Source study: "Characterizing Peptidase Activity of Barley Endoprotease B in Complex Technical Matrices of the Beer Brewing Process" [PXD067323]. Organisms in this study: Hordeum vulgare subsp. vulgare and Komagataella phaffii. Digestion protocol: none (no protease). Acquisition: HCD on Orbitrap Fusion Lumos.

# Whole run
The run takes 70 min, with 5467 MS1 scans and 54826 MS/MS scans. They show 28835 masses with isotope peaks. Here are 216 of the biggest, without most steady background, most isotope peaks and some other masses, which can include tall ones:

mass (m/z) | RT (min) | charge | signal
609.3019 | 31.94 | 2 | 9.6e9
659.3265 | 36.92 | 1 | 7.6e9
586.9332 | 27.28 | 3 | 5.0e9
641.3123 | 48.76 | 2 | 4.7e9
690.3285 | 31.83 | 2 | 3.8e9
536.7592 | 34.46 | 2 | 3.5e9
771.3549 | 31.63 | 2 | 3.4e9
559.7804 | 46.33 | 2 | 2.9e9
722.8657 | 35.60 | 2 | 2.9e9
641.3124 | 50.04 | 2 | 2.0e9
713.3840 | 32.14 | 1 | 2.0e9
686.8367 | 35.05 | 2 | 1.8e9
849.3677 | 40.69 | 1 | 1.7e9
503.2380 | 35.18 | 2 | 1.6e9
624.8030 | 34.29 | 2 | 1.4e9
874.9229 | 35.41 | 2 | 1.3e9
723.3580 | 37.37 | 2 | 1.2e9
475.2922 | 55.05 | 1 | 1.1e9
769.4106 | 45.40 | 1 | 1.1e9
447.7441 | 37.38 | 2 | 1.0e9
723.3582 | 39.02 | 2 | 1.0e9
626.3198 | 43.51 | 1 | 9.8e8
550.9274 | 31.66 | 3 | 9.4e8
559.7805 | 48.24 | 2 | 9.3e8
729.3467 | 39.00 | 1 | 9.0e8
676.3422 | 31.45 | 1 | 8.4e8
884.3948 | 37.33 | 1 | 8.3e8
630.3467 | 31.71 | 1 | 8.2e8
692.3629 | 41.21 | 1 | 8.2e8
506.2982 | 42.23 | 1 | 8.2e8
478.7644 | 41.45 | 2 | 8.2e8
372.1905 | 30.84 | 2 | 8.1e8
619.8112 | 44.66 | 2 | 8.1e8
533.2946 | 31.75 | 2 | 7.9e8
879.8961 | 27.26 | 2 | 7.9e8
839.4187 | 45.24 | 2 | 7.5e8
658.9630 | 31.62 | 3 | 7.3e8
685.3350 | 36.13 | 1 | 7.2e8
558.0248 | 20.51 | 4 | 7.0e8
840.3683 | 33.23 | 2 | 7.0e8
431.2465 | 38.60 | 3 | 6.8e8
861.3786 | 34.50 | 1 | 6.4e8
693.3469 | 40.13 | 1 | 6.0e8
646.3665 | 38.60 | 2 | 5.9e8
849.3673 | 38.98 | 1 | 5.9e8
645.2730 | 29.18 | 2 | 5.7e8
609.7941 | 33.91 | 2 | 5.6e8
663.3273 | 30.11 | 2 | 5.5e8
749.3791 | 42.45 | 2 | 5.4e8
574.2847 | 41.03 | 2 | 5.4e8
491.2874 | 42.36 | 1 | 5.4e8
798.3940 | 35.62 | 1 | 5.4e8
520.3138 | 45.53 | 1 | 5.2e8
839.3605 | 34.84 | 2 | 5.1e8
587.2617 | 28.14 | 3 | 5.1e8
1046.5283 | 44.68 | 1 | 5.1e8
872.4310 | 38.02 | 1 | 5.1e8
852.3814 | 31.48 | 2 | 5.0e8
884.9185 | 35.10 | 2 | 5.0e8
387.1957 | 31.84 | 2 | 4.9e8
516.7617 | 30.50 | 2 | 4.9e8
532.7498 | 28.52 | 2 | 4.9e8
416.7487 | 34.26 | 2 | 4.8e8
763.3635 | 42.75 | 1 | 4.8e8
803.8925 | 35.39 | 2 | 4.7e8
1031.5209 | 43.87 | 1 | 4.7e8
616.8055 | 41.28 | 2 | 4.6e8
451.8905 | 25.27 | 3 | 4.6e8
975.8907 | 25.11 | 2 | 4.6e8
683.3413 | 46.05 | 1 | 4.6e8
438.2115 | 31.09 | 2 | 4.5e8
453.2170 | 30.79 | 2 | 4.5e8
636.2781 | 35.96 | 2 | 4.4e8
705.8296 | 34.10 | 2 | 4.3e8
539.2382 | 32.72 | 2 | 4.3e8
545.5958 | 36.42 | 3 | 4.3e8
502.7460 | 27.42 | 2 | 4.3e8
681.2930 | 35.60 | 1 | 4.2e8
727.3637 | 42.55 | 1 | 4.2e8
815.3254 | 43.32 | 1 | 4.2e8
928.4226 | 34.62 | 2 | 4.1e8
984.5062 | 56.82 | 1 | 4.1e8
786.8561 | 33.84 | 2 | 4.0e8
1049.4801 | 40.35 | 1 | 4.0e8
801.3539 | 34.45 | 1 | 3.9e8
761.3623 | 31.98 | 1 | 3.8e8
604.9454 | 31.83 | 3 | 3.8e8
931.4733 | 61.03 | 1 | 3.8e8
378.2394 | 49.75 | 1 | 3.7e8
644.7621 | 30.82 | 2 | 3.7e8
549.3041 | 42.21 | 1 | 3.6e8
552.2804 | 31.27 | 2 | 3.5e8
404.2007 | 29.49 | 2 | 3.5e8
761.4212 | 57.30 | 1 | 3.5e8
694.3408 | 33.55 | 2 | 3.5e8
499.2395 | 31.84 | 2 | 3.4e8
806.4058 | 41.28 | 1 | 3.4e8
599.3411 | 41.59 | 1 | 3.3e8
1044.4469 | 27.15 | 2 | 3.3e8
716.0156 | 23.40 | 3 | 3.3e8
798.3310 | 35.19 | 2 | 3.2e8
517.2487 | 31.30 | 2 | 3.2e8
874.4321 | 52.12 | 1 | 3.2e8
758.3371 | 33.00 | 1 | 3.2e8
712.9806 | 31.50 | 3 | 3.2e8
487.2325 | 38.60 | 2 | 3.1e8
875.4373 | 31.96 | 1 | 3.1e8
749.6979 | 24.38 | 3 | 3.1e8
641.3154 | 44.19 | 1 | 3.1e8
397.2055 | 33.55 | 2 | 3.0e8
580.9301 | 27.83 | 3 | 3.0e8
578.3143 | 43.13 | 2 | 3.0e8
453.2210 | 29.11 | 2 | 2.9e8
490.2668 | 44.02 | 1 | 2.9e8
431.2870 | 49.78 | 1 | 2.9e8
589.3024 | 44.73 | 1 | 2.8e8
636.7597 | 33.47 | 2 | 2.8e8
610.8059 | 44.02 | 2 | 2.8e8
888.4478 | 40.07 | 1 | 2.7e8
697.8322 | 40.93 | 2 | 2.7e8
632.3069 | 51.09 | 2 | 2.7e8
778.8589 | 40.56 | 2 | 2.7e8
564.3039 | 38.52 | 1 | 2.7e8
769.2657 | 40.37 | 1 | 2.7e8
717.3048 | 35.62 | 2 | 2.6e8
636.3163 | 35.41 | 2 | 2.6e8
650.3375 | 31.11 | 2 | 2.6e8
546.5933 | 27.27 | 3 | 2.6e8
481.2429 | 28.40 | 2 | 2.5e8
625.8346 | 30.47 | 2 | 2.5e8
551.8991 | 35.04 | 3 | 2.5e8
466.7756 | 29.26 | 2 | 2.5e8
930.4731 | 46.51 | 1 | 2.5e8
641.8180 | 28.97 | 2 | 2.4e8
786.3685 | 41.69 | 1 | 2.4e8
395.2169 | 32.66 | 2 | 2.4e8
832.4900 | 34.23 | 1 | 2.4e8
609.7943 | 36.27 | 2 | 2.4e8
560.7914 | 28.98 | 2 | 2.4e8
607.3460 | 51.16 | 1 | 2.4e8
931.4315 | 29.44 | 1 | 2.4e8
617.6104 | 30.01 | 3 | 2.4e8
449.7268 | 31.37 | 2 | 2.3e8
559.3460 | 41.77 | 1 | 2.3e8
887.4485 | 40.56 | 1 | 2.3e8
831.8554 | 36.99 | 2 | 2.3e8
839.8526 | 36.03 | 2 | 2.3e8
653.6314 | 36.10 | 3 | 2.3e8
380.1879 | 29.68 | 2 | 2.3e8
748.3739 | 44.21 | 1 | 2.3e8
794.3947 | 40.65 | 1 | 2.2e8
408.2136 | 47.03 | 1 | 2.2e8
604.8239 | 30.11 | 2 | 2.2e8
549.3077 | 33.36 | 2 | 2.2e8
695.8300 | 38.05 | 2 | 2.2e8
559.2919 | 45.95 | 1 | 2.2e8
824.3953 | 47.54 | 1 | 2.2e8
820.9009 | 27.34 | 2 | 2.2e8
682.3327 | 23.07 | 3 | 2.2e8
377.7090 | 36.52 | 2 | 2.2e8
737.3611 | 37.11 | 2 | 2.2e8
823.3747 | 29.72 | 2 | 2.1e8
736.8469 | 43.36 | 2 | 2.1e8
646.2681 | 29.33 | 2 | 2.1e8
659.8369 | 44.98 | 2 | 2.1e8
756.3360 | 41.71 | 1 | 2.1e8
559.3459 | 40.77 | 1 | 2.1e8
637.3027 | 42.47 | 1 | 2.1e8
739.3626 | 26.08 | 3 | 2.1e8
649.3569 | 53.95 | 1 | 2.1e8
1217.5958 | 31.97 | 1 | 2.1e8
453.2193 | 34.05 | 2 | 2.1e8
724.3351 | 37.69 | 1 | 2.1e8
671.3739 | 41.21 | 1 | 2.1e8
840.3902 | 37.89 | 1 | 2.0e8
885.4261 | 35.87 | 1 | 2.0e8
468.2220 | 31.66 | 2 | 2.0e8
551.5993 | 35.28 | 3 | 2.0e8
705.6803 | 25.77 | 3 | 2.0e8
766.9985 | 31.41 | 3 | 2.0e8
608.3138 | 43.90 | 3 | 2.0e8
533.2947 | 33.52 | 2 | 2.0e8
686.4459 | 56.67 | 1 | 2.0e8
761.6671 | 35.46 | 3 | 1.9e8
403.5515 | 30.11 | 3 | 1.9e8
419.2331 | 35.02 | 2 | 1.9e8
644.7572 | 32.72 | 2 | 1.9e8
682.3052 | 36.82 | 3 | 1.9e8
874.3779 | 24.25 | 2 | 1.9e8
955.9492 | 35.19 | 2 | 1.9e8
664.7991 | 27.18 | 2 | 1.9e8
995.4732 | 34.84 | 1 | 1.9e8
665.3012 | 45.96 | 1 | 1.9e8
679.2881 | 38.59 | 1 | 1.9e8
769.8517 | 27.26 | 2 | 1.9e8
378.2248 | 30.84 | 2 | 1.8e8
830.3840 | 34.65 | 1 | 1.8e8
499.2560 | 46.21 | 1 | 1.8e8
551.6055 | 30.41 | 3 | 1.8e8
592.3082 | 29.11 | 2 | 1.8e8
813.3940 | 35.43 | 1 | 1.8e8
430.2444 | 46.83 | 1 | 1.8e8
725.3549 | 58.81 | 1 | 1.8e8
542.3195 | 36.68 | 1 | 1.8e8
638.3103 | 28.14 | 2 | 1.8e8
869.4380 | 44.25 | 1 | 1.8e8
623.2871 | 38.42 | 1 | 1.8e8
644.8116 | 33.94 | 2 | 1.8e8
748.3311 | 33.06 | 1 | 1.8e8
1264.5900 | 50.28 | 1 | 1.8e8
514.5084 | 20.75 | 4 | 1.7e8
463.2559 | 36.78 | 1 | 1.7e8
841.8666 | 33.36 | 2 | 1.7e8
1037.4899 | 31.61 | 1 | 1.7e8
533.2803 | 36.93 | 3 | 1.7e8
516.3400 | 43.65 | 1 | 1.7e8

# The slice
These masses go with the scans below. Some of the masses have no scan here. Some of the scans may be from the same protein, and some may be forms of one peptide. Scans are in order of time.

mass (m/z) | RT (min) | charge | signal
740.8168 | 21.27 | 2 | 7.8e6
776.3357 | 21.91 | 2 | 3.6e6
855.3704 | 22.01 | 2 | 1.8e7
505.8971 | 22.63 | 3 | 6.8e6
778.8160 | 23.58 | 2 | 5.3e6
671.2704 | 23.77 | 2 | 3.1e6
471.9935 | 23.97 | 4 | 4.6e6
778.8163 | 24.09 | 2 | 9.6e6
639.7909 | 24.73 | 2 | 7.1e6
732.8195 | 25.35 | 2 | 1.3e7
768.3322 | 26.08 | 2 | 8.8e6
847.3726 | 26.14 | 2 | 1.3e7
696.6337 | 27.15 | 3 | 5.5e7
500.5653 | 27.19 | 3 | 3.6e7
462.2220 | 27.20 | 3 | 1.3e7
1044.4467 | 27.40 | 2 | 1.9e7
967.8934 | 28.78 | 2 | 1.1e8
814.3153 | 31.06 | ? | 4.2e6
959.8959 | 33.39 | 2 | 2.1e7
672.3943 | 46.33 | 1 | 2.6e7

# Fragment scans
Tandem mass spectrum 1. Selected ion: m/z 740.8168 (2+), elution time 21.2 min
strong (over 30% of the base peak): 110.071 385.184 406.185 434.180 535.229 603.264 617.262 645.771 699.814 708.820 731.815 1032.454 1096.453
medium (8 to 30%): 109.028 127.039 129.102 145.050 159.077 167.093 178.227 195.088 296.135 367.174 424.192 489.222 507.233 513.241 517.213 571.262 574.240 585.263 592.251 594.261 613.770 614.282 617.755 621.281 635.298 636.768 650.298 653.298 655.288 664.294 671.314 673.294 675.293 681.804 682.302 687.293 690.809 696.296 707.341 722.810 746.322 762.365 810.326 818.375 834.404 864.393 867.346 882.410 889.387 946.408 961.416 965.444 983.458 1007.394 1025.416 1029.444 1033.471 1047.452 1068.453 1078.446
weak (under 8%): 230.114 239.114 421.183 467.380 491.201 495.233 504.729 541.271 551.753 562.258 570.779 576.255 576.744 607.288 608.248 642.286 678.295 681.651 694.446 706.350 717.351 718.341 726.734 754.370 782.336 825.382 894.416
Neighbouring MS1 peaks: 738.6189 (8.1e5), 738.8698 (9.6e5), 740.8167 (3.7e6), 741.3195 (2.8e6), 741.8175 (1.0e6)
Match: (pyro)-QQGHTGM(ox)AGTGAHGTA, probability 0.99
Fragment matches: 110.071 is imm. H, 159.077 is int(TG), 167.093 is int(GH-28), 195.088 is int(GH), 230.114 is y3-18, 239.114 is int(HT), 296.135 is int(GHT), 367.174 is y4-18, 385.184 is y4, 406.185 is a4, 434.180 is b4, 495.233 is y6-18, 507.233 is a5, 513.241 is y6, 517.213 is b5-18, 535.229 is b5, 574.240 is b6-18, 592.251 is b6, 617.262 is b13^2, 636.768 is b14-18^2, 645.771 is b14^2, 653.298 is y8-18, 671.314 is y8, 687.293 is b15-18^2, 696.296 is b15^2, 708.820 is parent-64^2, 731.815 is parent-18^2, 746.322 is b8-64, 810.326 is b8, 867.346 is b9, 882.410 is y11-64, 889.387 is y10, 946.408 is y11, 961.416 is b11-64, 983.458 is y12-64, 1025.416 is b11, 1029.444 is y12-18, 1032.454 is b12-64, 1047.452 is y12, 1068.453 is a12, 1078.446 is b12-18, 1096.453 is b12

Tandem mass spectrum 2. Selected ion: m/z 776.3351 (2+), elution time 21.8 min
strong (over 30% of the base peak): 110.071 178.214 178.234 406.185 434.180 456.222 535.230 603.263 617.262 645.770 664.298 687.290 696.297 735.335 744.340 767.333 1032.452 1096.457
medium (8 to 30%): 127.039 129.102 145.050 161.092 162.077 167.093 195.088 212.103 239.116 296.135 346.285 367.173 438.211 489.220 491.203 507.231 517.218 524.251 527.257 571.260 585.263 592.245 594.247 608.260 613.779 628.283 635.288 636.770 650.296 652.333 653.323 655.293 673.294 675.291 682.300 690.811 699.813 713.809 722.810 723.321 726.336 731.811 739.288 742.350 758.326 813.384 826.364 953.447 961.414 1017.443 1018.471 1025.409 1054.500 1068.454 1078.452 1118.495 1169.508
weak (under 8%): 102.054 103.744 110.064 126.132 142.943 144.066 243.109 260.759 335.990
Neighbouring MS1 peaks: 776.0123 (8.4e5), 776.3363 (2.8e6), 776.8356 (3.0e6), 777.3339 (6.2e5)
Relative to scan 1, this peptide measures about 71.04 Da heavier. Shared peaks include that scan's b4, b5, b6, b11, b12, b13^2, b14^2 and b15^2. Moved by the same mass: scan 1's y4 to 456.222 (y5 here), y8 to 742.350 (y9 here), y11 to 1017.443 (y12 here), y12 to 1118.495 (y13 here).
Match: (pyro)-QQGHTGM(ox)AGTGAHGTAA, probability 0.99
Fragment matches: 110.071 is imm. H, 161.092 is y2, 167.093 is int(GH-28), 195.088 is int(GH), 212.103 is a2, 239.116 is int(HT), 296.135 is int(GHT), 367.173 is int(TGAH), 406.185 is a4, 434.180 is b4, 438.211 is y5-18, 456.222 is y5, 507.231 is a5, 517.218 is b5-18, 527.257 is y6, 535.230 is b5, 592.245 is b6, 608.260 is b13-18^2, 617.262 is b13^2, 628.283 is y14^2, 636.770 is b14-18^2, 645.770 is b14^2, 675.291 is b7-64, 687.290 is b15-18^2, 696.297 is b15^2, 722.810 is b16-18^2, 731.811 is b16^2, 739.288 is b7, 742.350 is y9, 744.340 is parent-64^2, 767.333 is parent-18^2, 813.384 is y10, 953.447 is y12-64, 961.414 is b11-64, 1017.443 is y12, 1025.409 is b11, 1032.452 is b12-64, 1054.500 is y13-64, 1068.454 is a12, 1078.452 is b12-18, 1096.457 is b12, 1118.495 is y13, 1169.508 is b13-64

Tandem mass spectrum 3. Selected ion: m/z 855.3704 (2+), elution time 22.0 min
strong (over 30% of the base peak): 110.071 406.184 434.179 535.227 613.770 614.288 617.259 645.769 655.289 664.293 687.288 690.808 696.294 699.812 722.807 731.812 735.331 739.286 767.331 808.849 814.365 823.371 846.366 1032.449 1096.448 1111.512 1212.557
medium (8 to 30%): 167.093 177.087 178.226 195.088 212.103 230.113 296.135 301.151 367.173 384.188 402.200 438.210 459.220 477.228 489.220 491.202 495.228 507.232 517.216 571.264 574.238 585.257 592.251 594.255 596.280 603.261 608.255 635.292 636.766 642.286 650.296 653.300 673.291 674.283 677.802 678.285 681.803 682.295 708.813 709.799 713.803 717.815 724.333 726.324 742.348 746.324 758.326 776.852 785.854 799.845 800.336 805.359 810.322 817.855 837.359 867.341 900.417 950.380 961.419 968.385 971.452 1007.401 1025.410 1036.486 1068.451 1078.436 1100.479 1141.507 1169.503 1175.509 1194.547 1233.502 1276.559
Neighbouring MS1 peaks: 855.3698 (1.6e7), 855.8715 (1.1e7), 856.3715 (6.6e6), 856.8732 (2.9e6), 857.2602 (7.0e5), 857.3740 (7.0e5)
Compared with scan 2, this peptide measures about 158.07 Da heavier. The peaks in common include scan 2's b6, b7, b11, b12, b13^2, b14^2, b15^2 and b16^2. Shifted by that mass: scan 2's y5 to 614.288 (y7 here), y9 to 900.417 (y11 here), y10 to 971.452 (y12 here), y12 to 1175.509 (y14 here), y13 to 1276.559 (y15 here).
Match: (pyro)-QQGHTGM(ox)AGTGAHGTAATG, probability 0.99
Fragment matches: 110.071 is imm. H, 167.093 is int(GH-28), 177.087 is y2, 195.088 is int(GH), 212.103 is a2, 230.113 is y3-18, 296.135 is int(GHT), 301.151 is y4-18, 367.173 is int(TGAH), 402.200 is y5-18, 406.184 is a4, 434.179 is b4, 459.220 is y6-18, 477.228 is y6, 507.232 is a5, 517.216 is b5-18, 535.227 is b5, 574.238 is b6-18, 592.251 is b6, 596.280 is y7-18, 608.255 is b13-18^2, 614.288 is y7, 617.259 is b13^2, 636.766 is b14-18^2, 645.769 is b14^2, 687.288 is b15-18^2, 696.294 is b15^2, 722.807 is b16-18^2, 724.333 is y9-18, 731.812 is b16^2, 739.286 is b7, 742.348 is y9, 746.324 is b8-64, 758.326 is b17-18^2, 767.331 is b17^2, 799.845 is y18^2, 808.849 is b18-18^2, 810.322 is b8, 817.855 is b18^2, 823.371 is parent-64^2, 846.366 is parent-18^2, 867.341 is b9, 900.417 is y11, 950.380 is b10-18, 961.419 is b11-64, 968.385 is b10, 971.452 is y12, 1007.401 is b11-18, 1025.410 is b11, 1032.449 is b12-64, 1068.451 is a12, 1078.436 is b12-18, 1096.448 is b12, 1100.479 is y13-18, 1111.512 is y14-64, 1169.503 is b13-64, 1175.509 is y14, 1212.557 is y15-64, 1233.502 is b13, 1276.559 is y15

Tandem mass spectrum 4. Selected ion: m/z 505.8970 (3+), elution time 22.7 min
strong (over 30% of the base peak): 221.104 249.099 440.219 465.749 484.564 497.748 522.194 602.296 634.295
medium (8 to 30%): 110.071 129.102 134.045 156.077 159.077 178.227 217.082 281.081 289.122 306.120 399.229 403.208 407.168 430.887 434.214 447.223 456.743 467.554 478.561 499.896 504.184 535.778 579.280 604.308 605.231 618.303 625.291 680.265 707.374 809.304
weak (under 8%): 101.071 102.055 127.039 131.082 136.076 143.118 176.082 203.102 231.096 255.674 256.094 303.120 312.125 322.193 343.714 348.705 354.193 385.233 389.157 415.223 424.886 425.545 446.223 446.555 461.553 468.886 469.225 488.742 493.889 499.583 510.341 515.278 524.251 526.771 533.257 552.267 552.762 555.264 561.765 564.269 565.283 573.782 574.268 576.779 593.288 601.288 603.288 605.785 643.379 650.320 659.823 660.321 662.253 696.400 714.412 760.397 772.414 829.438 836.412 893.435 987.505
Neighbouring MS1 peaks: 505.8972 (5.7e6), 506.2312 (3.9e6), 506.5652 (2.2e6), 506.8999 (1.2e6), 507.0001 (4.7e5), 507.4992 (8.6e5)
Match: (pyro)-QHGTDTGEKKGIM(ox)D, probability 0.99
Fragment matches: 101.071 is imm. Q, 102.055 is imm. E, 110.071 is imm. H, 131.082 is int(GT-28), 134.045 is y1, 159.077 is int(GT), 217.082 is y2-64, 221.104 is a2, 249.099 is b2, 281.081 is y2, 303.120 is b6-18^2, 306.120 is b3, 312.125 is b6^2, 322.193 is y6-64^2, 354.193 is y6^2, 389.157 is b4-18, 407.168 is b4, 415.223 is y8-64^2, 447.223 is y8^2, 465.749 is y9-64^2, 468.886 is y13^3, 469.225 is y13^3+i, 484.564 is parent-64^3, 488.742 is y9-18^2, 497.748 is y9^2, 499.896 is parent-18^3, 504.184 is b5-18, 522.194 is b5, 524.251 is b10-18^2, 533.257 is b10^2, 552.762 is b11-18^2, 555.264 is y10^2, 561.765 is b11^2, 573.782 is y11-64^2, 579.280 is y5, 602.296 is y12-64^2, 605.231 is b6-18, 605.785 is y11^2, 618.303 is b12^2, 625.291 is y12-18^2, 634.295 is y12^2, 643.379 is y6-64, 662.253 is b7-18, 680.265 is b7, 707.374 is y6, 809.304 is b8, 829.438 is y8-64, 836.412 is y7, 893.435 is y8

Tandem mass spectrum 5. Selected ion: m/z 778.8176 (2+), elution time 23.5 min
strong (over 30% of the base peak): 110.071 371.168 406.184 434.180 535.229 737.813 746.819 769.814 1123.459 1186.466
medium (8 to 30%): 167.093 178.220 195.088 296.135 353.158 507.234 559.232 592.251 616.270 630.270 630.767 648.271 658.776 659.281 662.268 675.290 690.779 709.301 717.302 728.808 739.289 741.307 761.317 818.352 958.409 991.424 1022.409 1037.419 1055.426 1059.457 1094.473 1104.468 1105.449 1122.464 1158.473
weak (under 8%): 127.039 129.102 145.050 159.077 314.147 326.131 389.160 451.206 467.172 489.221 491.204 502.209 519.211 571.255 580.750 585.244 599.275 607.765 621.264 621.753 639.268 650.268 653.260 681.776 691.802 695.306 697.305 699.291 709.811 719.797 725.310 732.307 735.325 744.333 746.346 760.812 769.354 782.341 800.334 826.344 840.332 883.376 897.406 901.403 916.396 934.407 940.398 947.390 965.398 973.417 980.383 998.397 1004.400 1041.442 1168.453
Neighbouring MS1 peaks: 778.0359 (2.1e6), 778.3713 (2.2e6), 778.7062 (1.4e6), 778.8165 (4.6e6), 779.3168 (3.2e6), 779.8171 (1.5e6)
Match: (pyro)-QQGHTGM(ox)TGTGMHGTG, probability 0.99
Fragment matches: 110.071 is imm. H, 159.077 is y2-18, 167.093 is int(GH-28), 195.088 is int(GH), 296.135 is int(GHT), 326.131 is int(GMH), 353.158 is y4-18, 371.168 is y4, 406.184 is a4, 434.180 is b4, 502.209 is y5, 507.234 is a5, 519.211 is b11-18^2, 535.229 is b5, 559.232 is y6, 592.251 is b6, 621.753 is y13-18^2, 630.767 is y13^2, 650.268 is y14-18^2, 653.260 is b13-18^2, 659.281 is y14^2, 662.268 is b13^2, 675.290 is b7-64, 681.776 is b14-18^2, 690.779 is b14^2, 699.291 is y8-18, 717.302 is y8, 732.307 is b15-18^2, 739.289 is b7, 741.307 is b15^2, 746.819 is parent-64^2, 769.814 is parent-18^2, 800.334 is y9-18, 818.352 is y9, 840.332 is b8, 934.407 is b10-64, 958.409 is y11-64, 965.398 is y10, 980.383 is b10-18, 991.424 is b11-64, 998.397 is b10, 1004.400 is y11-18, 1022.409 is y11, 1037.419 is b11-18, 1055.426 is b11, 1059.457 is y12-64, 1105.449 is y12-18, 1122.464 is b12-64, 1123.459 is y12, 1158.473 is a12, 1168.453 is b12-18, 1186.466 is b12

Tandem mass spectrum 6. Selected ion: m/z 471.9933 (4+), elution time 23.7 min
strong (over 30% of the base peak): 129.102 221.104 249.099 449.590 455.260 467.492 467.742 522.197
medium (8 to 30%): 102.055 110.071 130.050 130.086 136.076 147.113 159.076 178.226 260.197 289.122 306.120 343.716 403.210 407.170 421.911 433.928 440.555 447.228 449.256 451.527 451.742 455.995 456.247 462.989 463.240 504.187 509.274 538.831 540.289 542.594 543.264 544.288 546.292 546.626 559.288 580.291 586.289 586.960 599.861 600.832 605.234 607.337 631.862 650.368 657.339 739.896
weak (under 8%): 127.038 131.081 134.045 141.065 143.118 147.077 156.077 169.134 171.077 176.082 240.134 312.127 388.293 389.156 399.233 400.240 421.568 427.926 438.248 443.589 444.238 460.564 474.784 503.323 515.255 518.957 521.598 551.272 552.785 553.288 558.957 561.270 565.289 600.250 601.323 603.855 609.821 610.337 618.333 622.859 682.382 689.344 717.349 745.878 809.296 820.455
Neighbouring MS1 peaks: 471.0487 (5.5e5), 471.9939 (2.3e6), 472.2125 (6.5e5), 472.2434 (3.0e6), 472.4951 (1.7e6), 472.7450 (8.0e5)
Relative to scan 4, this peptide measures about 369.27 Da heavier. The peaks in common include scan 4's b2, b3, b4, b5, b6^2 and b8. Shifted by that mass, divided by the ion's charge: that scan's y1 to 503.323 (y4 here), y6^2 to 538.831 (y9^2 here), y8^2 to 631.862 (y11^2 here), y9^2 to 682.382 (y12^2 here), y10^2 to 739.896 (y13^2 here).
Match: (pyro)-QHGTDTGEKKGIM(ox)DKIK, probability 0.99
Fragment matches: 102.055 is imm. E, 110.071 is imm. H, 129.102 is y1-18, 130.086 is y1-17, 131.081 is int(GT-28), 141.065 is int(GT-18), 147.113 is y1, 159.076 is int(GT), 221.104 is a2, 249.099 is b2, 260.197 is y2, 306.120 is b3, 312.127 is b6^2, 388.293 is y3, 389.156 is b4-18, 407.170 is b4, 444.238 is y16^4, 455.260 is y12^3, 455.995 is parent-64^4, 456.247 is parent-64^4+i, 467.492 is parent-18^4, 467.742 is parent-17^4, 474.784 is y8^2, 503.323 is y4, 504.187 is b5-18, 522.197 is b5, 538.831 is y9^2, 542.594 is b15^3, 546.292 is y15^3, 546.626 is y15^3+i, 580.291 is b16^3, 599.861 is y11-64^2, 605.234 is b6-18, 622.859 is y11-18^2, 631.862 is y11^2, 682.382 is y12^2, 739.896 is y13^2, 809.296 is b8, 820.455 is y7

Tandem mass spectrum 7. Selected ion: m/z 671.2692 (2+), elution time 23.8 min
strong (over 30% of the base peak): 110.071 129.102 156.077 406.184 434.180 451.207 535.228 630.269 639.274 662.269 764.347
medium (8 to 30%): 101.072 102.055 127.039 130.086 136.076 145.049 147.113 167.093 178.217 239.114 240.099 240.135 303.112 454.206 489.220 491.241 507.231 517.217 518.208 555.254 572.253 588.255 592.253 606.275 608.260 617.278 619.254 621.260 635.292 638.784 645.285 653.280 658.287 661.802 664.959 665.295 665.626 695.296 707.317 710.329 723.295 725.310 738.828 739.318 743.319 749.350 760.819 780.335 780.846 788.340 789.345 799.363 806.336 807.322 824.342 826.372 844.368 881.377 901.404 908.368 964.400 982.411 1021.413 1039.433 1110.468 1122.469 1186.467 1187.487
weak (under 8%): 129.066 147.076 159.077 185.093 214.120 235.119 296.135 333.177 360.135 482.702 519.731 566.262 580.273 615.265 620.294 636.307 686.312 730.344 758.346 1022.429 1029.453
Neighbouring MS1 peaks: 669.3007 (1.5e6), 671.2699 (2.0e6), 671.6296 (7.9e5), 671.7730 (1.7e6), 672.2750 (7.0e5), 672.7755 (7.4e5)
Against scan 5, the neutral mass is about 215.10 Da lighter. The peaks in common include scan 5's b4, b5, b6 and b12. Moved by the same mass: that scan's y4 to 156.077 (y1 here), y11 to 807.322 (y8 here), y12 to 908.368 (y9 here).
Match: (pyro)-QQGHTGMTGTGM(ox)H, probability 0.99
Fragment matches: 101.072 is imm. Q, 110.071 is imm. H, 156.077 is y1, 239.114 is y2-64, 240.099 is b2, 296.135 is y3-64, 303.112 is y2, 360.135 is y3, 406.184 is a4, 434.180 is b4, 454.206 is y5-64, 482.702 is b10-18^2, 507.231 is a5, 517.217 is b5-18, 518.208 is y5, 535.228 is b5, 555.254 is y6-64, 592.253 is b6, 619.254 is y6, 639.274 is parent-64^2, 662.269 is parent-18^2, 695.296 is a7, 723.295 is b7, 743.319 is y8-64, 806.336 is b8-18, 807.322 is y8, 824.342 is b8, 844.368 is y9-64, 908.368 is y9, 964.400 is b10-18, 982.411 is b10, 1021.413 is b11-18, 1039.433 is b11, 1122.469 is b12-64, 1186.467 is b12

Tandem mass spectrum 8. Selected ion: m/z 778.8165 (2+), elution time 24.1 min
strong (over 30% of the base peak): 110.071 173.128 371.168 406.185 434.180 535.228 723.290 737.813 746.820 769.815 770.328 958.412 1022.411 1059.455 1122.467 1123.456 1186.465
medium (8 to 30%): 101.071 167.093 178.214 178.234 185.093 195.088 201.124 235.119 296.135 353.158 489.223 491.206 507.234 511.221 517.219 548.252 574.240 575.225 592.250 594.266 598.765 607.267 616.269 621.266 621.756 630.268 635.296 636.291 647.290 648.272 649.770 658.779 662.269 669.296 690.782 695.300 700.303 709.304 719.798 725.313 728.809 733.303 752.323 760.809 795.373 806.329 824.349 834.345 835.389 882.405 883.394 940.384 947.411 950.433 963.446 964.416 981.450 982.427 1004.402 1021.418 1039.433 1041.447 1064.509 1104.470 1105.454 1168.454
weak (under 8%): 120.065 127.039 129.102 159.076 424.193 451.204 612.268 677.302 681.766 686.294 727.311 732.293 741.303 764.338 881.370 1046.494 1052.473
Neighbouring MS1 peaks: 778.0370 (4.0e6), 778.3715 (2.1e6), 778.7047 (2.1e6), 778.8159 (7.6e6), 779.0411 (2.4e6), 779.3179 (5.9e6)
Same precursor as scan 5. A modification may sit on another residue here, which would move the fragments between the two sites. The peaks in common include scan 5's b6, b12, b13^2, b14^2, b15^2, y4, y11 and y12.
Match: (pyro)-QQGHTGMTGTGM(ox)HGTG, probability 0.99
Fragment matches: 101.071 is imm. Q, 110.071 is imm. H, 159.076 is y2-18, 167.093 is int(GH-28), 195.088 is int(GH), 296.135 is int(GHT), 353.158 is y4-18, 371.168 is y4, 406.185 is a4, 424.193 is int(QGHT), 434.180 is b4, 507.234 is a5, 517.219 is b5-18, 535.228 is b5, 574.240 is b6-18, 575.225 is y6, 592.250 is b6, 621.756 is y13-18^2, 662.269 is b13^2, 669.296 is y8-64, 681.766 is b14-18^2, 690.782 is b14^2, 695.300 is a7, 723.290 is b7, 732.293 is b15-18^2, 733.303 is y8, 741.303 is b15^2, 746.820 is parent-64^2, 769.815 is parent-18^2, 806.329 is b8-18, 824.349 is b8, 834.345 is y9, 881.370 is b9, 958.412 is y11-64, 1004.402 is y11-18, 1021.418 is b11-18, 1022.411 is y11, 1039.433 is b11, 1059.455 is y12-64, 1105.454 is y12-18, 1122.467 is b12-64, 1123.456 is y12, 1168.454 is b12-18, 1186.465 is b12

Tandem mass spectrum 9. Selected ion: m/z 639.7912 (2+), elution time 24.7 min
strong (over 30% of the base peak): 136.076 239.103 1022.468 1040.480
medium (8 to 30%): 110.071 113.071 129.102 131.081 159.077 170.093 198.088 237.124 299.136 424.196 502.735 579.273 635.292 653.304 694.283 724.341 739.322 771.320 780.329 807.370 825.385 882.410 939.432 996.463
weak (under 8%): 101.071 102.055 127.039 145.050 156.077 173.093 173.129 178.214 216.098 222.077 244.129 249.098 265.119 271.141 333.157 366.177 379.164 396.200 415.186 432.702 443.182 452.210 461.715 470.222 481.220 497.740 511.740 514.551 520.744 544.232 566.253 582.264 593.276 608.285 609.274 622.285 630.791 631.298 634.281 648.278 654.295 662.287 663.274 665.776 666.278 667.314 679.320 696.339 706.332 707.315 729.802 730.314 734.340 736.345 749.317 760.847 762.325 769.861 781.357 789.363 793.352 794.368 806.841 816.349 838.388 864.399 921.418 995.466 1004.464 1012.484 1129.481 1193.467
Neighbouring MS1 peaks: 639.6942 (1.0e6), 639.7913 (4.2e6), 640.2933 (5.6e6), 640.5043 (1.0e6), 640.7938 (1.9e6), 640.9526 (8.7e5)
Match: GTGAHGTAATGGTYG, probability 0.99
Fragment matches: 110.071 is imm. H, 131.081 is a2, 136.076 is imm. Y, 159.077 is b2, 173.093 is int(TA), 198.088 is b3-18, 216.098 is b3, 237.124 is int(TY-28), 239.103 is y2, 244.129 is int(TAA), 265.119 is int(TY), 379.164 is y4-18, 396.200 is a5, 424.196 is b5, 432.702 is b11-18^2, 470.222 is b12^2, 481.220 is b6, 511.740 is b13-18^2, 520.744 is b13^2, 582.264 is b7, 593.276 is b14-18^2, 630.791 is parent-18^2, 631.298 is parent-18^2+i, 635.292 is b8-18, 653.304 is b8, 706.332 is b9-18, 724.341 is b9, 807.370 is b10-18, 825.385 is b10, 864.399 is b11-18, 882.410 is b11, 921.418 is b12-18, 939.432 is b12, 1012.484 is a13, 1022.468 is b13-18, 1040.480 is b13

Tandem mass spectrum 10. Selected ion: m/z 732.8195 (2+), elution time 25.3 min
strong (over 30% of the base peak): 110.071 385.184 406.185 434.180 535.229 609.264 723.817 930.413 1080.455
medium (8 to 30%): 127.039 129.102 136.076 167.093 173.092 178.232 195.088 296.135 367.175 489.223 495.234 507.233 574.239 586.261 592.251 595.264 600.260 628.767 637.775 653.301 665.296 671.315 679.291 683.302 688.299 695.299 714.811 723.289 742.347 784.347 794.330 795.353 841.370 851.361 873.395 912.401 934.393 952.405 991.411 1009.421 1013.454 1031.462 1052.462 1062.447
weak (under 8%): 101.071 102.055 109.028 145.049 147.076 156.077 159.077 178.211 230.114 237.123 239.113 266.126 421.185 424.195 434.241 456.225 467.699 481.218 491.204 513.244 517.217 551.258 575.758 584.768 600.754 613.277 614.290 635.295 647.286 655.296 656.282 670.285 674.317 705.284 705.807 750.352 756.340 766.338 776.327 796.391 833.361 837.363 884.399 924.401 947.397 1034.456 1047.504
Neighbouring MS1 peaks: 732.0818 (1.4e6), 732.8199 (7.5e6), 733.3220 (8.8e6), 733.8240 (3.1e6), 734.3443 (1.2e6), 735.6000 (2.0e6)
Against scan 1, this peptide measures about 15.99 Da lighter. Shared peaks include scan 1's b4, b5, b6, y4, y6 and y8. Shifted by that mass, divided by the ion's charge: scan 1's b8 to 794.330, b9 to 851.361, b11 to 1009.421, b12 to 1080.455, b13^2 to 609.264.
Match: (pyro)-QQGHTGMAGTGAHGTA, probability 0.99
Fragment matches: 101.071 is imm. Q, 110.071 is imm. H, 159.077 is int(TG), 167.093 is int(GH-28), 173.092 is y2-18, 195.088 is int(GH), 230.114 is y3-18, 239.113 is int(HT), 266.126 is int(GAH), 296.135 is int(GHT), 367.175 is y4-18, 385.184 is y4, 406.185 is a4, 424.195 is int(QGHT), 434.180 is b4, 456.225 is y5, 467.699 is b10-18^2, 495.234 is y6-18, 507.233 is y12-18^2, 513.244 is y6, 517.217 is b5-18, 535.229 is b5, 574.239 is b6-18, 575.758 is y13-18^2, 584.768 is y13^2, 592.251 is b6, 600.260 is b13-18^2, 600.754 is b13-17^2, 609.264 is b13^2, 613.277 is y14^2, 614.290 is y7, 628.767 is b14-18^2, 637.775 is b14^2, 653.301 is y8-18, 671.315 is y8, 679.291 is b15-18^2, 688.299 is b15^2, 695.299 is a7, 705.284 is b7-18, 723.289 is b7, 723.817 is parent-18^2, 742.347 is y9, 766.338 is a8, 776.327 is b8-18, 794.330 is b8, 851.361 is b9, 873.395 is y10, 912.401 is y11-18, 924.401 is a10, 930.413 is y11, 934.393 is b10-18, 952.405 is b10, 991.411 is b11-18, 1009.421 is b11, 1013.454 is y12-18, 1031.462 is y12, 1052.462 is a12, 1062.447 is b12-18, 1080.455 is b12

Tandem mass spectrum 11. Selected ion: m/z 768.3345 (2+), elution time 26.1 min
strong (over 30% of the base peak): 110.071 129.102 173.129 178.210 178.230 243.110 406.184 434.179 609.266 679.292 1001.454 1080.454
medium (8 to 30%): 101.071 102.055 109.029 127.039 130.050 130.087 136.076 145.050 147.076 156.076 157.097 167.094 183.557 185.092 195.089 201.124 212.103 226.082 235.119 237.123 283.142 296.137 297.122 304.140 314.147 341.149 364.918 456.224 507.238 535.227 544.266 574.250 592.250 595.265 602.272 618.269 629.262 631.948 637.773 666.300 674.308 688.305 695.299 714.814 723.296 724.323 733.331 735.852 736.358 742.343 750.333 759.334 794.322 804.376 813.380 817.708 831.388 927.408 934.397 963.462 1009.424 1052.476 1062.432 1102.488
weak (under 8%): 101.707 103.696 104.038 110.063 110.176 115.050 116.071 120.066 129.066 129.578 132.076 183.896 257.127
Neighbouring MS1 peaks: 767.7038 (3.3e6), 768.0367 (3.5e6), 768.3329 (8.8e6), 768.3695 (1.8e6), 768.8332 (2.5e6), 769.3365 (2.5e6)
Relative to scan 2, the neutral mass is about 16.00 Da lighter. The peaks in common include scan 2's b4, b5, b6, y5, y9 and y10. Shifted by that mass, divided by the ion's charge: that scan's b7 to 723.296, b11 to 1009.424, b12 to 1080.454, b13^2 to 609.266, b14^2 to 637.773.
Match: (pyro)-QQGHTGMAGTGAHGTAA, probability 0.99
Fragment matches: 101.071 is imm. Q, 110.071 is imm. H, 212.103 is a2, 296.137 is int(GHT), 297.122 is b3, 406.184 is a4, 434.179 is b4, 456.224 is y5, 535.227 is b5, 592.250 is b6, 609.266 is b13^2, 629.262 is b14-17^2, 637.773 is b14^2, 679.292 is b15-18^2, 688.305 is b15^2, 695.299 is a7, 714.814 is b16-18^2, 723.296 is b7, 724.323 is y9-18, 742.343 is y9, 759.334 is parent-18^2, 794.322 is b8, 813.380 is y10, 934.397 is b10-18, 1001.454 is y12, 1009.424 is b11, 1062.432 is b12-18, 1080.454 is b12, 1102.488 is y13

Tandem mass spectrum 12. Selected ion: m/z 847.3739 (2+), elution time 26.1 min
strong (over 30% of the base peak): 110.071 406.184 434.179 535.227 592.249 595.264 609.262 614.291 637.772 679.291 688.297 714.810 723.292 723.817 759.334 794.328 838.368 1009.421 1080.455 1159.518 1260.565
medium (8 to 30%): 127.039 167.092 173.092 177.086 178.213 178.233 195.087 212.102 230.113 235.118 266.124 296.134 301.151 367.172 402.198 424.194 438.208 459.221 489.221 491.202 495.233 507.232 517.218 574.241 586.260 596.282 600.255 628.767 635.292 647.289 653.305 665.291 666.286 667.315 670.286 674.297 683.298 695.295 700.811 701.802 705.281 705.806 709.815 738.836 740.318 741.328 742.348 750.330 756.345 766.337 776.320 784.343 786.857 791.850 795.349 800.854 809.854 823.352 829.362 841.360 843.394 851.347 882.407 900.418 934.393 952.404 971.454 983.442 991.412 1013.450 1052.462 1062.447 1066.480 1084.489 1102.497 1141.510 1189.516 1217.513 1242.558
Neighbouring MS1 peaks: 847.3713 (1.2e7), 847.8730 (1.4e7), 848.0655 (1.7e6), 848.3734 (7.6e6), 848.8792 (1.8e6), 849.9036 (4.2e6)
Relative to scan 3, the neutral mass is about 15.99 Da lighter. Shared peaks include that scan's b4, b5, b6, y2, y7, y9, y11 and y12. Moved by the same mass: that scan's b7 to 723.292, b8 to 794.328, b9 to 851.347, b10 to 952.404, b11 to 1009.421.
Match: (pyro)-QQGHTGMAGTGAHGTAATG, probability 0.99
Fragment matches: 110.071 is imm. H, 167.092 is int(GH-28), 173.092 is int(TA), 177.086 is y2, 195.087 is int(GH), 212.102 is a2, 230.113 is y3-18, 266.124 is int(GAH), 296.134 is int(GHT), 301.151 is y4-18, 367.172 is int(TGAH), 402.198 is y5-18, 406.184 is a4, 424.194 is int(QGHT), 434.179 is b4, 459.221 is y6-18, 507.232 is a5, 517.218 is b5-18, 535.227 is b5, 574.241 is b6-18, 592.249 is b6, 596.282 is y7-18, 600.255 is b13-18^2, 609.262 is b13^2, 614.291 is y7, 628.767 is b14-18^2, 637.772 is b14^2, 667.315 is y8-18, 679.291 is b15-18^2, 688.297 is b15^2, 695.295 is a7, 705.281 is b7-18, 714.810 is b16-18^2, 723.292 is b7, 723.817 is b16^2, 742.348 is y9, 750.330 is b17-18^2, 759.334 is b17^2, 766.337 is a8, 776.320 is b8-18, 791.850 is y18^2, 794.328 is b8, 800.854 is b18-18^2, 809.854 is b18^2, 823.352 is a9, 838.368 is parent-18^2, 843.394 is y10, 851.347 is b9, 882.407 is y11-18, 900.418 is y11, 934.393 is b10-18, 952.404 is b10, 971.454 is y12, 991.412 is b11-18, 1009.421 is b11, 1052.462 is a12, 1062.447 is b12-18, 1080.455 is b12, 1084.489 is y13-18, 1102.497 is y13, 1141.510 is y14-18, 1159.518 is y14, 1189.516 is a13, 1217.513 is b13, 1242.558 is y15-18, 1260.565 is y15

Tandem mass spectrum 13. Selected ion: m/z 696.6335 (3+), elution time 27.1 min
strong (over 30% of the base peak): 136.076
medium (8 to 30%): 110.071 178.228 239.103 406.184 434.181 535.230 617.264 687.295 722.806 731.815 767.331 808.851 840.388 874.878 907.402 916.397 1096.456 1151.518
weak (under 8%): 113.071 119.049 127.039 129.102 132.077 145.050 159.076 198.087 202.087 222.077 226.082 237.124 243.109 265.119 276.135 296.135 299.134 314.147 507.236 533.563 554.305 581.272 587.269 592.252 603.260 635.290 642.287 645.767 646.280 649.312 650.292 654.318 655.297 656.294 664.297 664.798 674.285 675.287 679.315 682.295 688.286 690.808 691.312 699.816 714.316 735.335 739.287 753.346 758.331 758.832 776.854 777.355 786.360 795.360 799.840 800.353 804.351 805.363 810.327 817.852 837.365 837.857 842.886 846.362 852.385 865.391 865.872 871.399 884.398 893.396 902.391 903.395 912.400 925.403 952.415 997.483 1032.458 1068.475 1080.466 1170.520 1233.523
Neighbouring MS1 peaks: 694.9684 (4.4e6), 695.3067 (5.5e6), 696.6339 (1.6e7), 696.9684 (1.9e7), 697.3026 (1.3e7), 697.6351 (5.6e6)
Relative to scan 3, this peptide measures about 378.15 Da heavier. Shared peaks include scan 3's b8, b12, b13, b13^2, b14^2, b16^2, b17^2 and b18^2.
Match: (pyro)-QQGHTGM(ox)AGTGAHGTAATGGTYG, probability 0.99
Fragment matches: 110.071 is imm. H, 136.076 is imm. Y, 159.076 is int(TG), 237.124 is int(TY-28), 239.103 is y2, 265.119 is int(TY), 296.135 is int(GHT), 406.184 is a4, 434.181 is b4, 507.236 is a5, 535.230 is b5, 592.252 is b6, 617.264 is b13^2, 645.767 is b14^2, 675.287 is b7-64, 679.315 is y8-18, 687.295 is b15-18^2, 722.806 is b16-18^2, 731.815 is b16^2, 739.287 is b7, 758.331 is b17-18^2, 758.832 is b17-18^2+i, 767.331 is b17^2, 808.851 is b18-18^2, 810.327 is b8, 817.852 is b18^2, 837.857 is b19-17^2, 846.362 is b19^2, 865.872 is b20-18^2, 874.878 is b20^2, 916.397 is b21-18^2, 925.403 is b21^2, 1032.458 is b12-64, 1096.456 is b12, 1233.523 is b13

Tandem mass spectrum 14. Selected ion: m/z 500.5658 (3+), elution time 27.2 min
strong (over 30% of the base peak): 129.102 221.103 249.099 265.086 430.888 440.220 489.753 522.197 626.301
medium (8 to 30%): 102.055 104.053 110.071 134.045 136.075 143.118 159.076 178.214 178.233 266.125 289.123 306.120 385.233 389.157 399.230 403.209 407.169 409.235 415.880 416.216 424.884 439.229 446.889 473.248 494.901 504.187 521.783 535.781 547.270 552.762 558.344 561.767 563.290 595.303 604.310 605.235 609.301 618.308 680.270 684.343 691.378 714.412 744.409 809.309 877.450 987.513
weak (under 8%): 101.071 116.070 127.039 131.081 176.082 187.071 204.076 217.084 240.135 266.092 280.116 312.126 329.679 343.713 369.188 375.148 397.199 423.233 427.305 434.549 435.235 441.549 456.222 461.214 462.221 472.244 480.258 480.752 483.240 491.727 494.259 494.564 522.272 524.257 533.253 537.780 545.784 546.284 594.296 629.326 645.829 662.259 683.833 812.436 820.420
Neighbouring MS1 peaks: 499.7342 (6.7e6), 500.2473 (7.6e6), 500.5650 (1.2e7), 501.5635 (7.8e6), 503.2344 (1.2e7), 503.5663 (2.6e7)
Relative to scan 4, this peptide measures about 15.99 Da lighter. The peaks in common include scan 4's b5, b6^2, b7, b8, b10^2, b11^2, b12^2 and y1. Shifted by that mass: scan 4's y2 to 265.086, y5 to 563.290, y6 to 691.378, y7 to 820.420, y8 to 877.450.
Match: (pyro)-QHGTDTGEKKGIMD, probability 0.99
Fragment matches: 101.071 is imm. Q, 102.055 is imm. E, 104.053 is imm. M, 110.071 is imm. H, 131.081 is int(GT-28), 134.045 is y1, 159.076 is int(GT), 187.071 is int(GE), 217.084 is int(TD), 221.103 is a2, 249.099 is b2, 265.086 is y2, 306.120 is b3, 312.126 is b6^2, 389.157 is b4-18, 407.169 is b4, 416.216 is int(TGEK), 427.305 is int(KKGI), 439.229 is y8^2, 480.752 is y9-18^2, 489.753 is y9^2, 494.564 is parent-18^3, 494.901 is parent-18^3+i, 504.187 is b5-18, 522.197 is b5, 524.257 is b10-18^2, 533.253 is b10^2, 547.270 is y10^2, 552.762 is b11-18^2, 561.767 is b11^2, 563.290 is y5, 605.235 is b6-18, 609.301 is b12-18^2, 618.308 is b12^2, 626.301 is y12^2, 662.259 is b7-18, 680.270 is b7, 683.833 is b13^2, 691.378 is y6, 809.309 is b8, 820.420 is y7, 877.450 is y8

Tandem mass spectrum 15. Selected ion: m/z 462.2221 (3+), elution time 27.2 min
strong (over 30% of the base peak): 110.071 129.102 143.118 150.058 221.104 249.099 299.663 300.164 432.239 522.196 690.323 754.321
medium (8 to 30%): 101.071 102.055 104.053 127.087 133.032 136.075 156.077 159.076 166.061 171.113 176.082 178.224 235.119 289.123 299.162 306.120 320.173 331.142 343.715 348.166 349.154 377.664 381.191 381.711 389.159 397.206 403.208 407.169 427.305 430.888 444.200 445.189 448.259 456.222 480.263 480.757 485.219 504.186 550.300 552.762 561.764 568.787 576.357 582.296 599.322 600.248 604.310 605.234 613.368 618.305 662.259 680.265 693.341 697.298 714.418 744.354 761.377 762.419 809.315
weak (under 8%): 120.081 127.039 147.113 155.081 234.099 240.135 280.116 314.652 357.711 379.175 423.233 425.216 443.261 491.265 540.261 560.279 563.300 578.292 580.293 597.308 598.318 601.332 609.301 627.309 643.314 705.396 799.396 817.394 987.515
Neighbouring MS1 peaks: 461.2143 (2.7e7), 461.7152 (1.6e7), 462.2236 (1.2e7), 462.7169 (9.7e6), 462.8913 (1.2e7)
Compared with scan 14, this peptide measures about 115.03 Da lighter. Shared peaks include that scan's b2, b3, b4, b5, b7, b8, b11^2 and b12^2. Moved by the same mass: scan 14's y2 to 150.058 (y1 here), y5 to 448.259 (y4 here), y6 to 576.357 (y5 here), y7 to 705.396 (y6 here), y8 to 762.419 (y7 here).
Match: (pyro)-QHGTDTGEKKGIM, probability 0.99
Fragment matches: 101.071 is imm. Q, 102.055 is imm. E, 104.053 is imm. M, 110.071 is imm. H, 143.118 is int(GI-28), 150.058 is y1, 159.076 is int(GT), 171.113 is int(GI), 221.104 is a2, 249.099 is b2, 306.120 is b3, 379.175 is a4, 381.711 is y7^2, 389.159 is b4-18, 407.169 is b4, 423.233 is y8-18^2, 427.305 is int(KKGI), 432.239 is y8^2, 443.261 is int(GEKK), 448.259 is y4, 456.222 is parent-18^3, 504.186 is b5-18, 522.196 is b5, 552.762 is b11-18^2, 560.279 is y11-17^2, 561.764 is b11^2, 568.787 is y11^2, 576.357 is y5, 605.234 is b6-18, 609.301 is b12-18^2, 618.305 is b12^2, 662.259 is b7-18, 680.265 is b7, 705.396 is y6, 762.419 is y7, 809.315 is b8

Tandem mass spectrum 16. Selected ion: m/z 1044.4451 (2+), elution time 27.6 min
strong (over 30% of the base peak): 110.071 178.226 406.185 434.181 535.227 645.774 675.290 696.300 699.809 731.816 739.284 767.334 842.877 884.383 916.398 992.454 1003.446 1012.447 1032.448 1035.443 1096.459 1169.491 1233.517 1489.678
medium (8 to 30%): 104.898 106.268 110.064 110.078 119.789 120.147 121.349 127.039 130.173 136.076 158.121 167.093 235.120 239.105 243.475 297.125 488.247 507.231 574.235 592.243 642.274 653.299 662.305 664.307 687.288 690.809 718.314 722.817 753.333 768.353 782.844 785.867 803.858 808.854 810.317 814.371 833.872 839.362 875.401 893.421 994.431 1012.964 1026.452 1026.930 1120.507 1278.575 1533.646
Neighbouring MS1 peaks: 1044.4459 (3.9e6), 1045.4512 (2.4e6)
Same neutral mass as scan 13, in a different charge state. Recurring here: scan 13's b7, b8, b12, b13, b14^2, b16^2, b17^2 and y2.
Match: (pyro)-QQGHTGM(ox)AGTGAHGTAATGGTYG, probability 0.99
Fragment matches: 110.071 is imm. H, 136.076 is imm. Y, 239.105 is y2, 297.125 is b3, 406.185 is a4, 434.181 is b4, 507.231 is a5, 535.227 is b5, 574.235 is b6-18, 592.243 is b6, 645.774 is b14^2, 675.290 is b7-64, 687.288 is b15-18^2, 696.300 is b15^2, 722.817 is b16-18^2, 731.816 is b16^2, 739.284 is b7, 767.334 is b17^2, 808.854 is b18-18^2, 810.317 is b8, 916.398 is b21-18^2, 992.454 is y11, 1035.443 is parent-18^2, 1096.459 is b12, 1120.507 is y13, 1233.517 is b13, 1278.575 is y15, 1489.678 is y18-64, 1533.646 is b17

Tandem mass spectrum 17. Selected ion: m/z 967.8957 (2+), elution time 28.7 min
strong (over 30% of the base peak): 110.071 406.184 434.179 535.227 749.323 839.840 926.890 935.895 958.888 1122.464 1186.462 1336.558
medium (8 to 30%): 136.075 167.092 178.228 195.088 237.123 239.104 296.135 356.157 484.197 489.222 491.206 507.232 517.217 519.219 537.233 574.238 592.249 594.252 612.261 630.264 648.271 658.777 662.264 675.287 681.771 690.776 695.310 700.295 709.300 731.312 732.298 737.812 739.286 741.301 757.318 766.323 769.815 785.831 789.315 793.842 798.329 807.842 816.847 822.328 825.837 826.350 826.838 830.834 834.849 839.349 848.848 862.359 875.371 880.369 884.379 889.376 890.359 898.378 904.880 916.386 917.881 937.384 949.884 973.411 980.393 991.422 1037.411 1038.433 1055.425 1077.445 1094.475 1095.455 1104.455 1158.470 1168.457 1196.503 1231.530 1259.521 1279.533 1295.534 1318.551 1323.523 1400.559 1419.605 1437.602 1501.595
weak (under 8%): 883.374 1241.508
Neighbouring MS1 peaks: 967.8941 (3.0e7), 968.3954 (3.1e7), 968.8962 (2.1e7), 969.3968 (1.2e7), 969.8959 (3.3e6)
Against scan 5, this peptide measures about 378.16 Da heavier. Shared peaks include scan 5's b5, b6, b7, b11, b12, b13^2, b14^2 and b15^2. Shifted by that mass: that scan's y4 to 749.323 (y8 here), y5 to 880.369 (y9 here), y6 to 937.384 (y10 here), y8 to 1095.455 (y12 here), y9 to 1196.503 (y13 here).
Match: (pyro)-QQGHTGM(ox)TGTGMHGTGGTYG, probability 0.99
Fragment matches: 110.071 is imm. H, 136.075 is imm. Y, 167.092 is int(GH-28), 195.088 is int(GH), 239.104 is y2, 296.135 is int(GHT), 406.184 is a4, 434.179 is b4, 507.232 is a5, 517.217 is b5-18, 535.227 is b5, 537.233 is y6-18, 574.238 is b6-18, 592.249 is b6, 594.252 is y7-18, 612.261 is y7, 662.264 is b13^2, 675.287 is b7-64, 681.771 is b14-18^2, 690.776 is b14^2, 731.312 is y8-18, 732.298 is b15-18^2, 739.286 is b7, 741.301 is b15^2, 749.323 is y8, 769.815 is b16^2, 789.315 is b17-18^2, 798.329 is b17^2, 822.328 is b8-18, 839.349 is y18-18^2, 839.840 is b18-18^2, 848.848 is b18^2, 862.359 is y9-18, 880.369 is y9, 935.895 is parent-64^2, 937.384 is y10, 958.888 is parent-18^2, 980.393 is b10-18, 991.422 is b11-64, 1037.411 is b11-18, 1038.433 is y11, 1055.425 is b11, 1077.445 is y12-18, 1095.455 is y12, 1122.464 is b12-64, 1158.470 is a12, 1168.457 is b12-18, 1186.462 is b12, 1196.503 is y13, 1259.521 is b13-64, 1279.533 is y14-64, 1295.534 is a13, 1323.523 is b13, 1336.558 is y15-64, 1400.559 is y15, 1437.602 is y16-64, 1501.595 is y16

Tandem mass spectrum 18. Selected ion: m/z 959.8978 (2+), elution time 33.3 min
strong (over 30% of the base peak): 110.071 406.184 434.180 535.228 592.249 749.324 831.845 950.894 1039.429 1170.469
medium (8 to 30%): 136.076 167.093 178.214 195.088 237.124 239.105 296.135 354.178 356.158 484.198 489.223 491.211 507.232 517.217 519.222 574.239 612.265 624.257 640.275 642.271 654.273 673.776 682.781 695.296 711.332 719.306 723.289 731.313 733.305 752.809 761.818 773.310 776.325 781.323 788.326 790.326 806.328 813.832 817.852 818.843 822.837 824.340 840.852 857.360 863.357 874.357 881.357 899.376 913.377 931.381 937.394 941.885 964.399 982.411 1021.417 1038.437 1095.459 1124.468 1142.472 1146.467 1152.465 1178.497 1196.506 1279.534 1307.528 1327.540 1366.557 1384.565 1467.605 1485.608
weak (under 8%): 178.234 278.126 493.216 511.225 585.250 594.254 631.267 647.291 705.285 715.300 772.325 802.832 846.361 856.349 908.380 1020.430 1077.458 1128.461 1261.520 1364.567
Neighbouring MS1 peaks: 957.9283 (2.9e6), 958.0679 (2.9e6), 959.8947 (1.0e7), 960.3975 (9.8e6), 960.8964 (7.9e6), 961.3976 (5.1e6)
Against scan 17, this peptide measures about 16.00 Da lighter. Shared peaks include that scan's b6, y2, y7, y8, y10, y11, y12 and y13. Shifted by that mass, divided by the ion's charge: scan 17's b7 to 723.289, b11 to 1039.429, b12 to 1170.469, b13 to 1307.528, b13^2 to 654.273.
Match: (pyro)-QQGHTGMTGTGMHGTGGTYG, probability 0.99
Fragment matches: 110.071 is imm. H, 136.076 is imm. Y, 167.093 is int(GH-28), 195.088 is int(GH), 239.105 is y2, 278.126 is int(GHT-18), 296.135 is int(GHT), 406.184 is a4, 434.180 is b4, 507.232 is a5, 517.217 is b5-18, 535.228 is b5, 574.239 is b6-18, 592.249 is b6, 594.254 is y7-18, 612.265 is y7, 654.273 is b13^2, 673.776 is b14-18^2, 682.781 is b14^2, 695.296 is a7, 705.285 is b7-18, 723.289 is b7, 731.313 is y8-18, 733.305 is b15^2, 749.324 is y8, 752.809 is b16-18^2, 761.818 is b16^2, 781.323 is b17-18^2, 790.326 is b17^2, 802.832 is y17-18^2, 806.328 is b8-18, 824.340 is b8, 831.845 is b18-18^2, 840.852 is b18^2, 863.357 is b9-18, 881.357 is b9, 913.377 is b19-18^2, 937.394 is y10, 950.894 is parent-18^2, 964.399 is b10-18, 982.411 is b10, 1020.430 is y11-18, 1021.417 is b11-18, 1038.437 is y11, 1039.429 is b11, 1077.458 is y12-18, 1095.459 is y12, 1142.472 is a12, 1152.465 is b12-18, 1170.469 is b12, 1178.497 is y13-18, 1196.506 is y13, 1279.534 is a13, 1307.528 is b13, 1327.540 is y14, 1364.567 is b14, 1366.557 is y15-18, 1384.565 is y15, 1467.605 is y16-18, 1485.608 is y16

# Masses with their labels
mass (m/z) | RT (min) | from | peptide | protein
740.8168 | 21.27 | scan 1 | (pyro)-QQGHTGM(ox)AGTGAHGTA | Dhn4
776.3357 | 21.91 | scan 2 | (pyro)-QQGHTGM(ox)AGTGAHGTAA | Dhn4
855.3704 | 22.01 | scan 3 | (pyro)-QQGHTGM(ox)AGTGAHGTAATG | Dhn4
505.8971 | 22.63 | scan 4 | (pyro)-QHGTDTGEKKGIM(ox)D | Dhn4
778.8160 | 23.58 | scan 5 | (pyro)-QQGHTGM(ox)TGTGMHGTG | Dhn4
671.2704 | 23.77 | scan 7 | (pyro)-QQGHTGMTGTGM(ox)H | Dhn4
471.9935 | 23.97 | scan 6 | (pyro)-QHGTDTGEKKGIM(ox)DKIK | Dhn4
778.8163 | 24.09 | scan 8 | (pyro)-QQGHTGMTGTGM(ox)HGTG | Dhn4
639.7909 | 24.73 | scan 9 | GTGAHGTAATGGTYG | Dhn4
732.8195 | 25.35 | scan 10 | (pyro)-QQGHTGMAGTGAHGTA | Dhn4
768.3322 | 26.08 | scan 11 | (pyro)-QQGHTGMAGTGAHGTAA | Dhn4
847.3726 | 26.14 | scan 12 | (pyro)-QQGHTGMAGTGAHGTAATG | Dhn4
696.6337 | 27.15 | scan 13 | (pyro)-QQGHTGM(ox)AGTGAHGTAATGGTYG | Dhn4
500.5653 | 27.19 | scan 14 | (pyro)-QHGTDTGEKKGIMD | Dhn4
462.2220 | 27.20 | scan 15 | (pyro)-QHGTDTGEKKGIM | Dhn4
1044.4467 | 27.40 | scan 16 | (pyro)-QQGHTGM(ox)AGTGAHGTAATGGTYG | Dhn4
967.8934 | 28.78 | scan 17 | (pyro)-QQGHTGM(ox)TGTGMHGTGGTYG | Dhn4
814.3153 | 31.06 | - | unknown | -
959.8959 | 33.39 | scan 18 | (pyro)-QQGHTGMTGTGMHGTGGTYG | Dhn4
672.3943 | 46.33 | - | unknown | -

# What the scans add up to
- Scans 1, 2, 3, 4, 5, 6, 7, 8, 9, 10, 11, 12, 13, 14, 15, 16, 17 and 18: 11 peptides of Dhn4 (Dhn4, A3RHG5, Hordeum vulgare). These scans cover residues 141-183 and 224-240 of its 247 residues.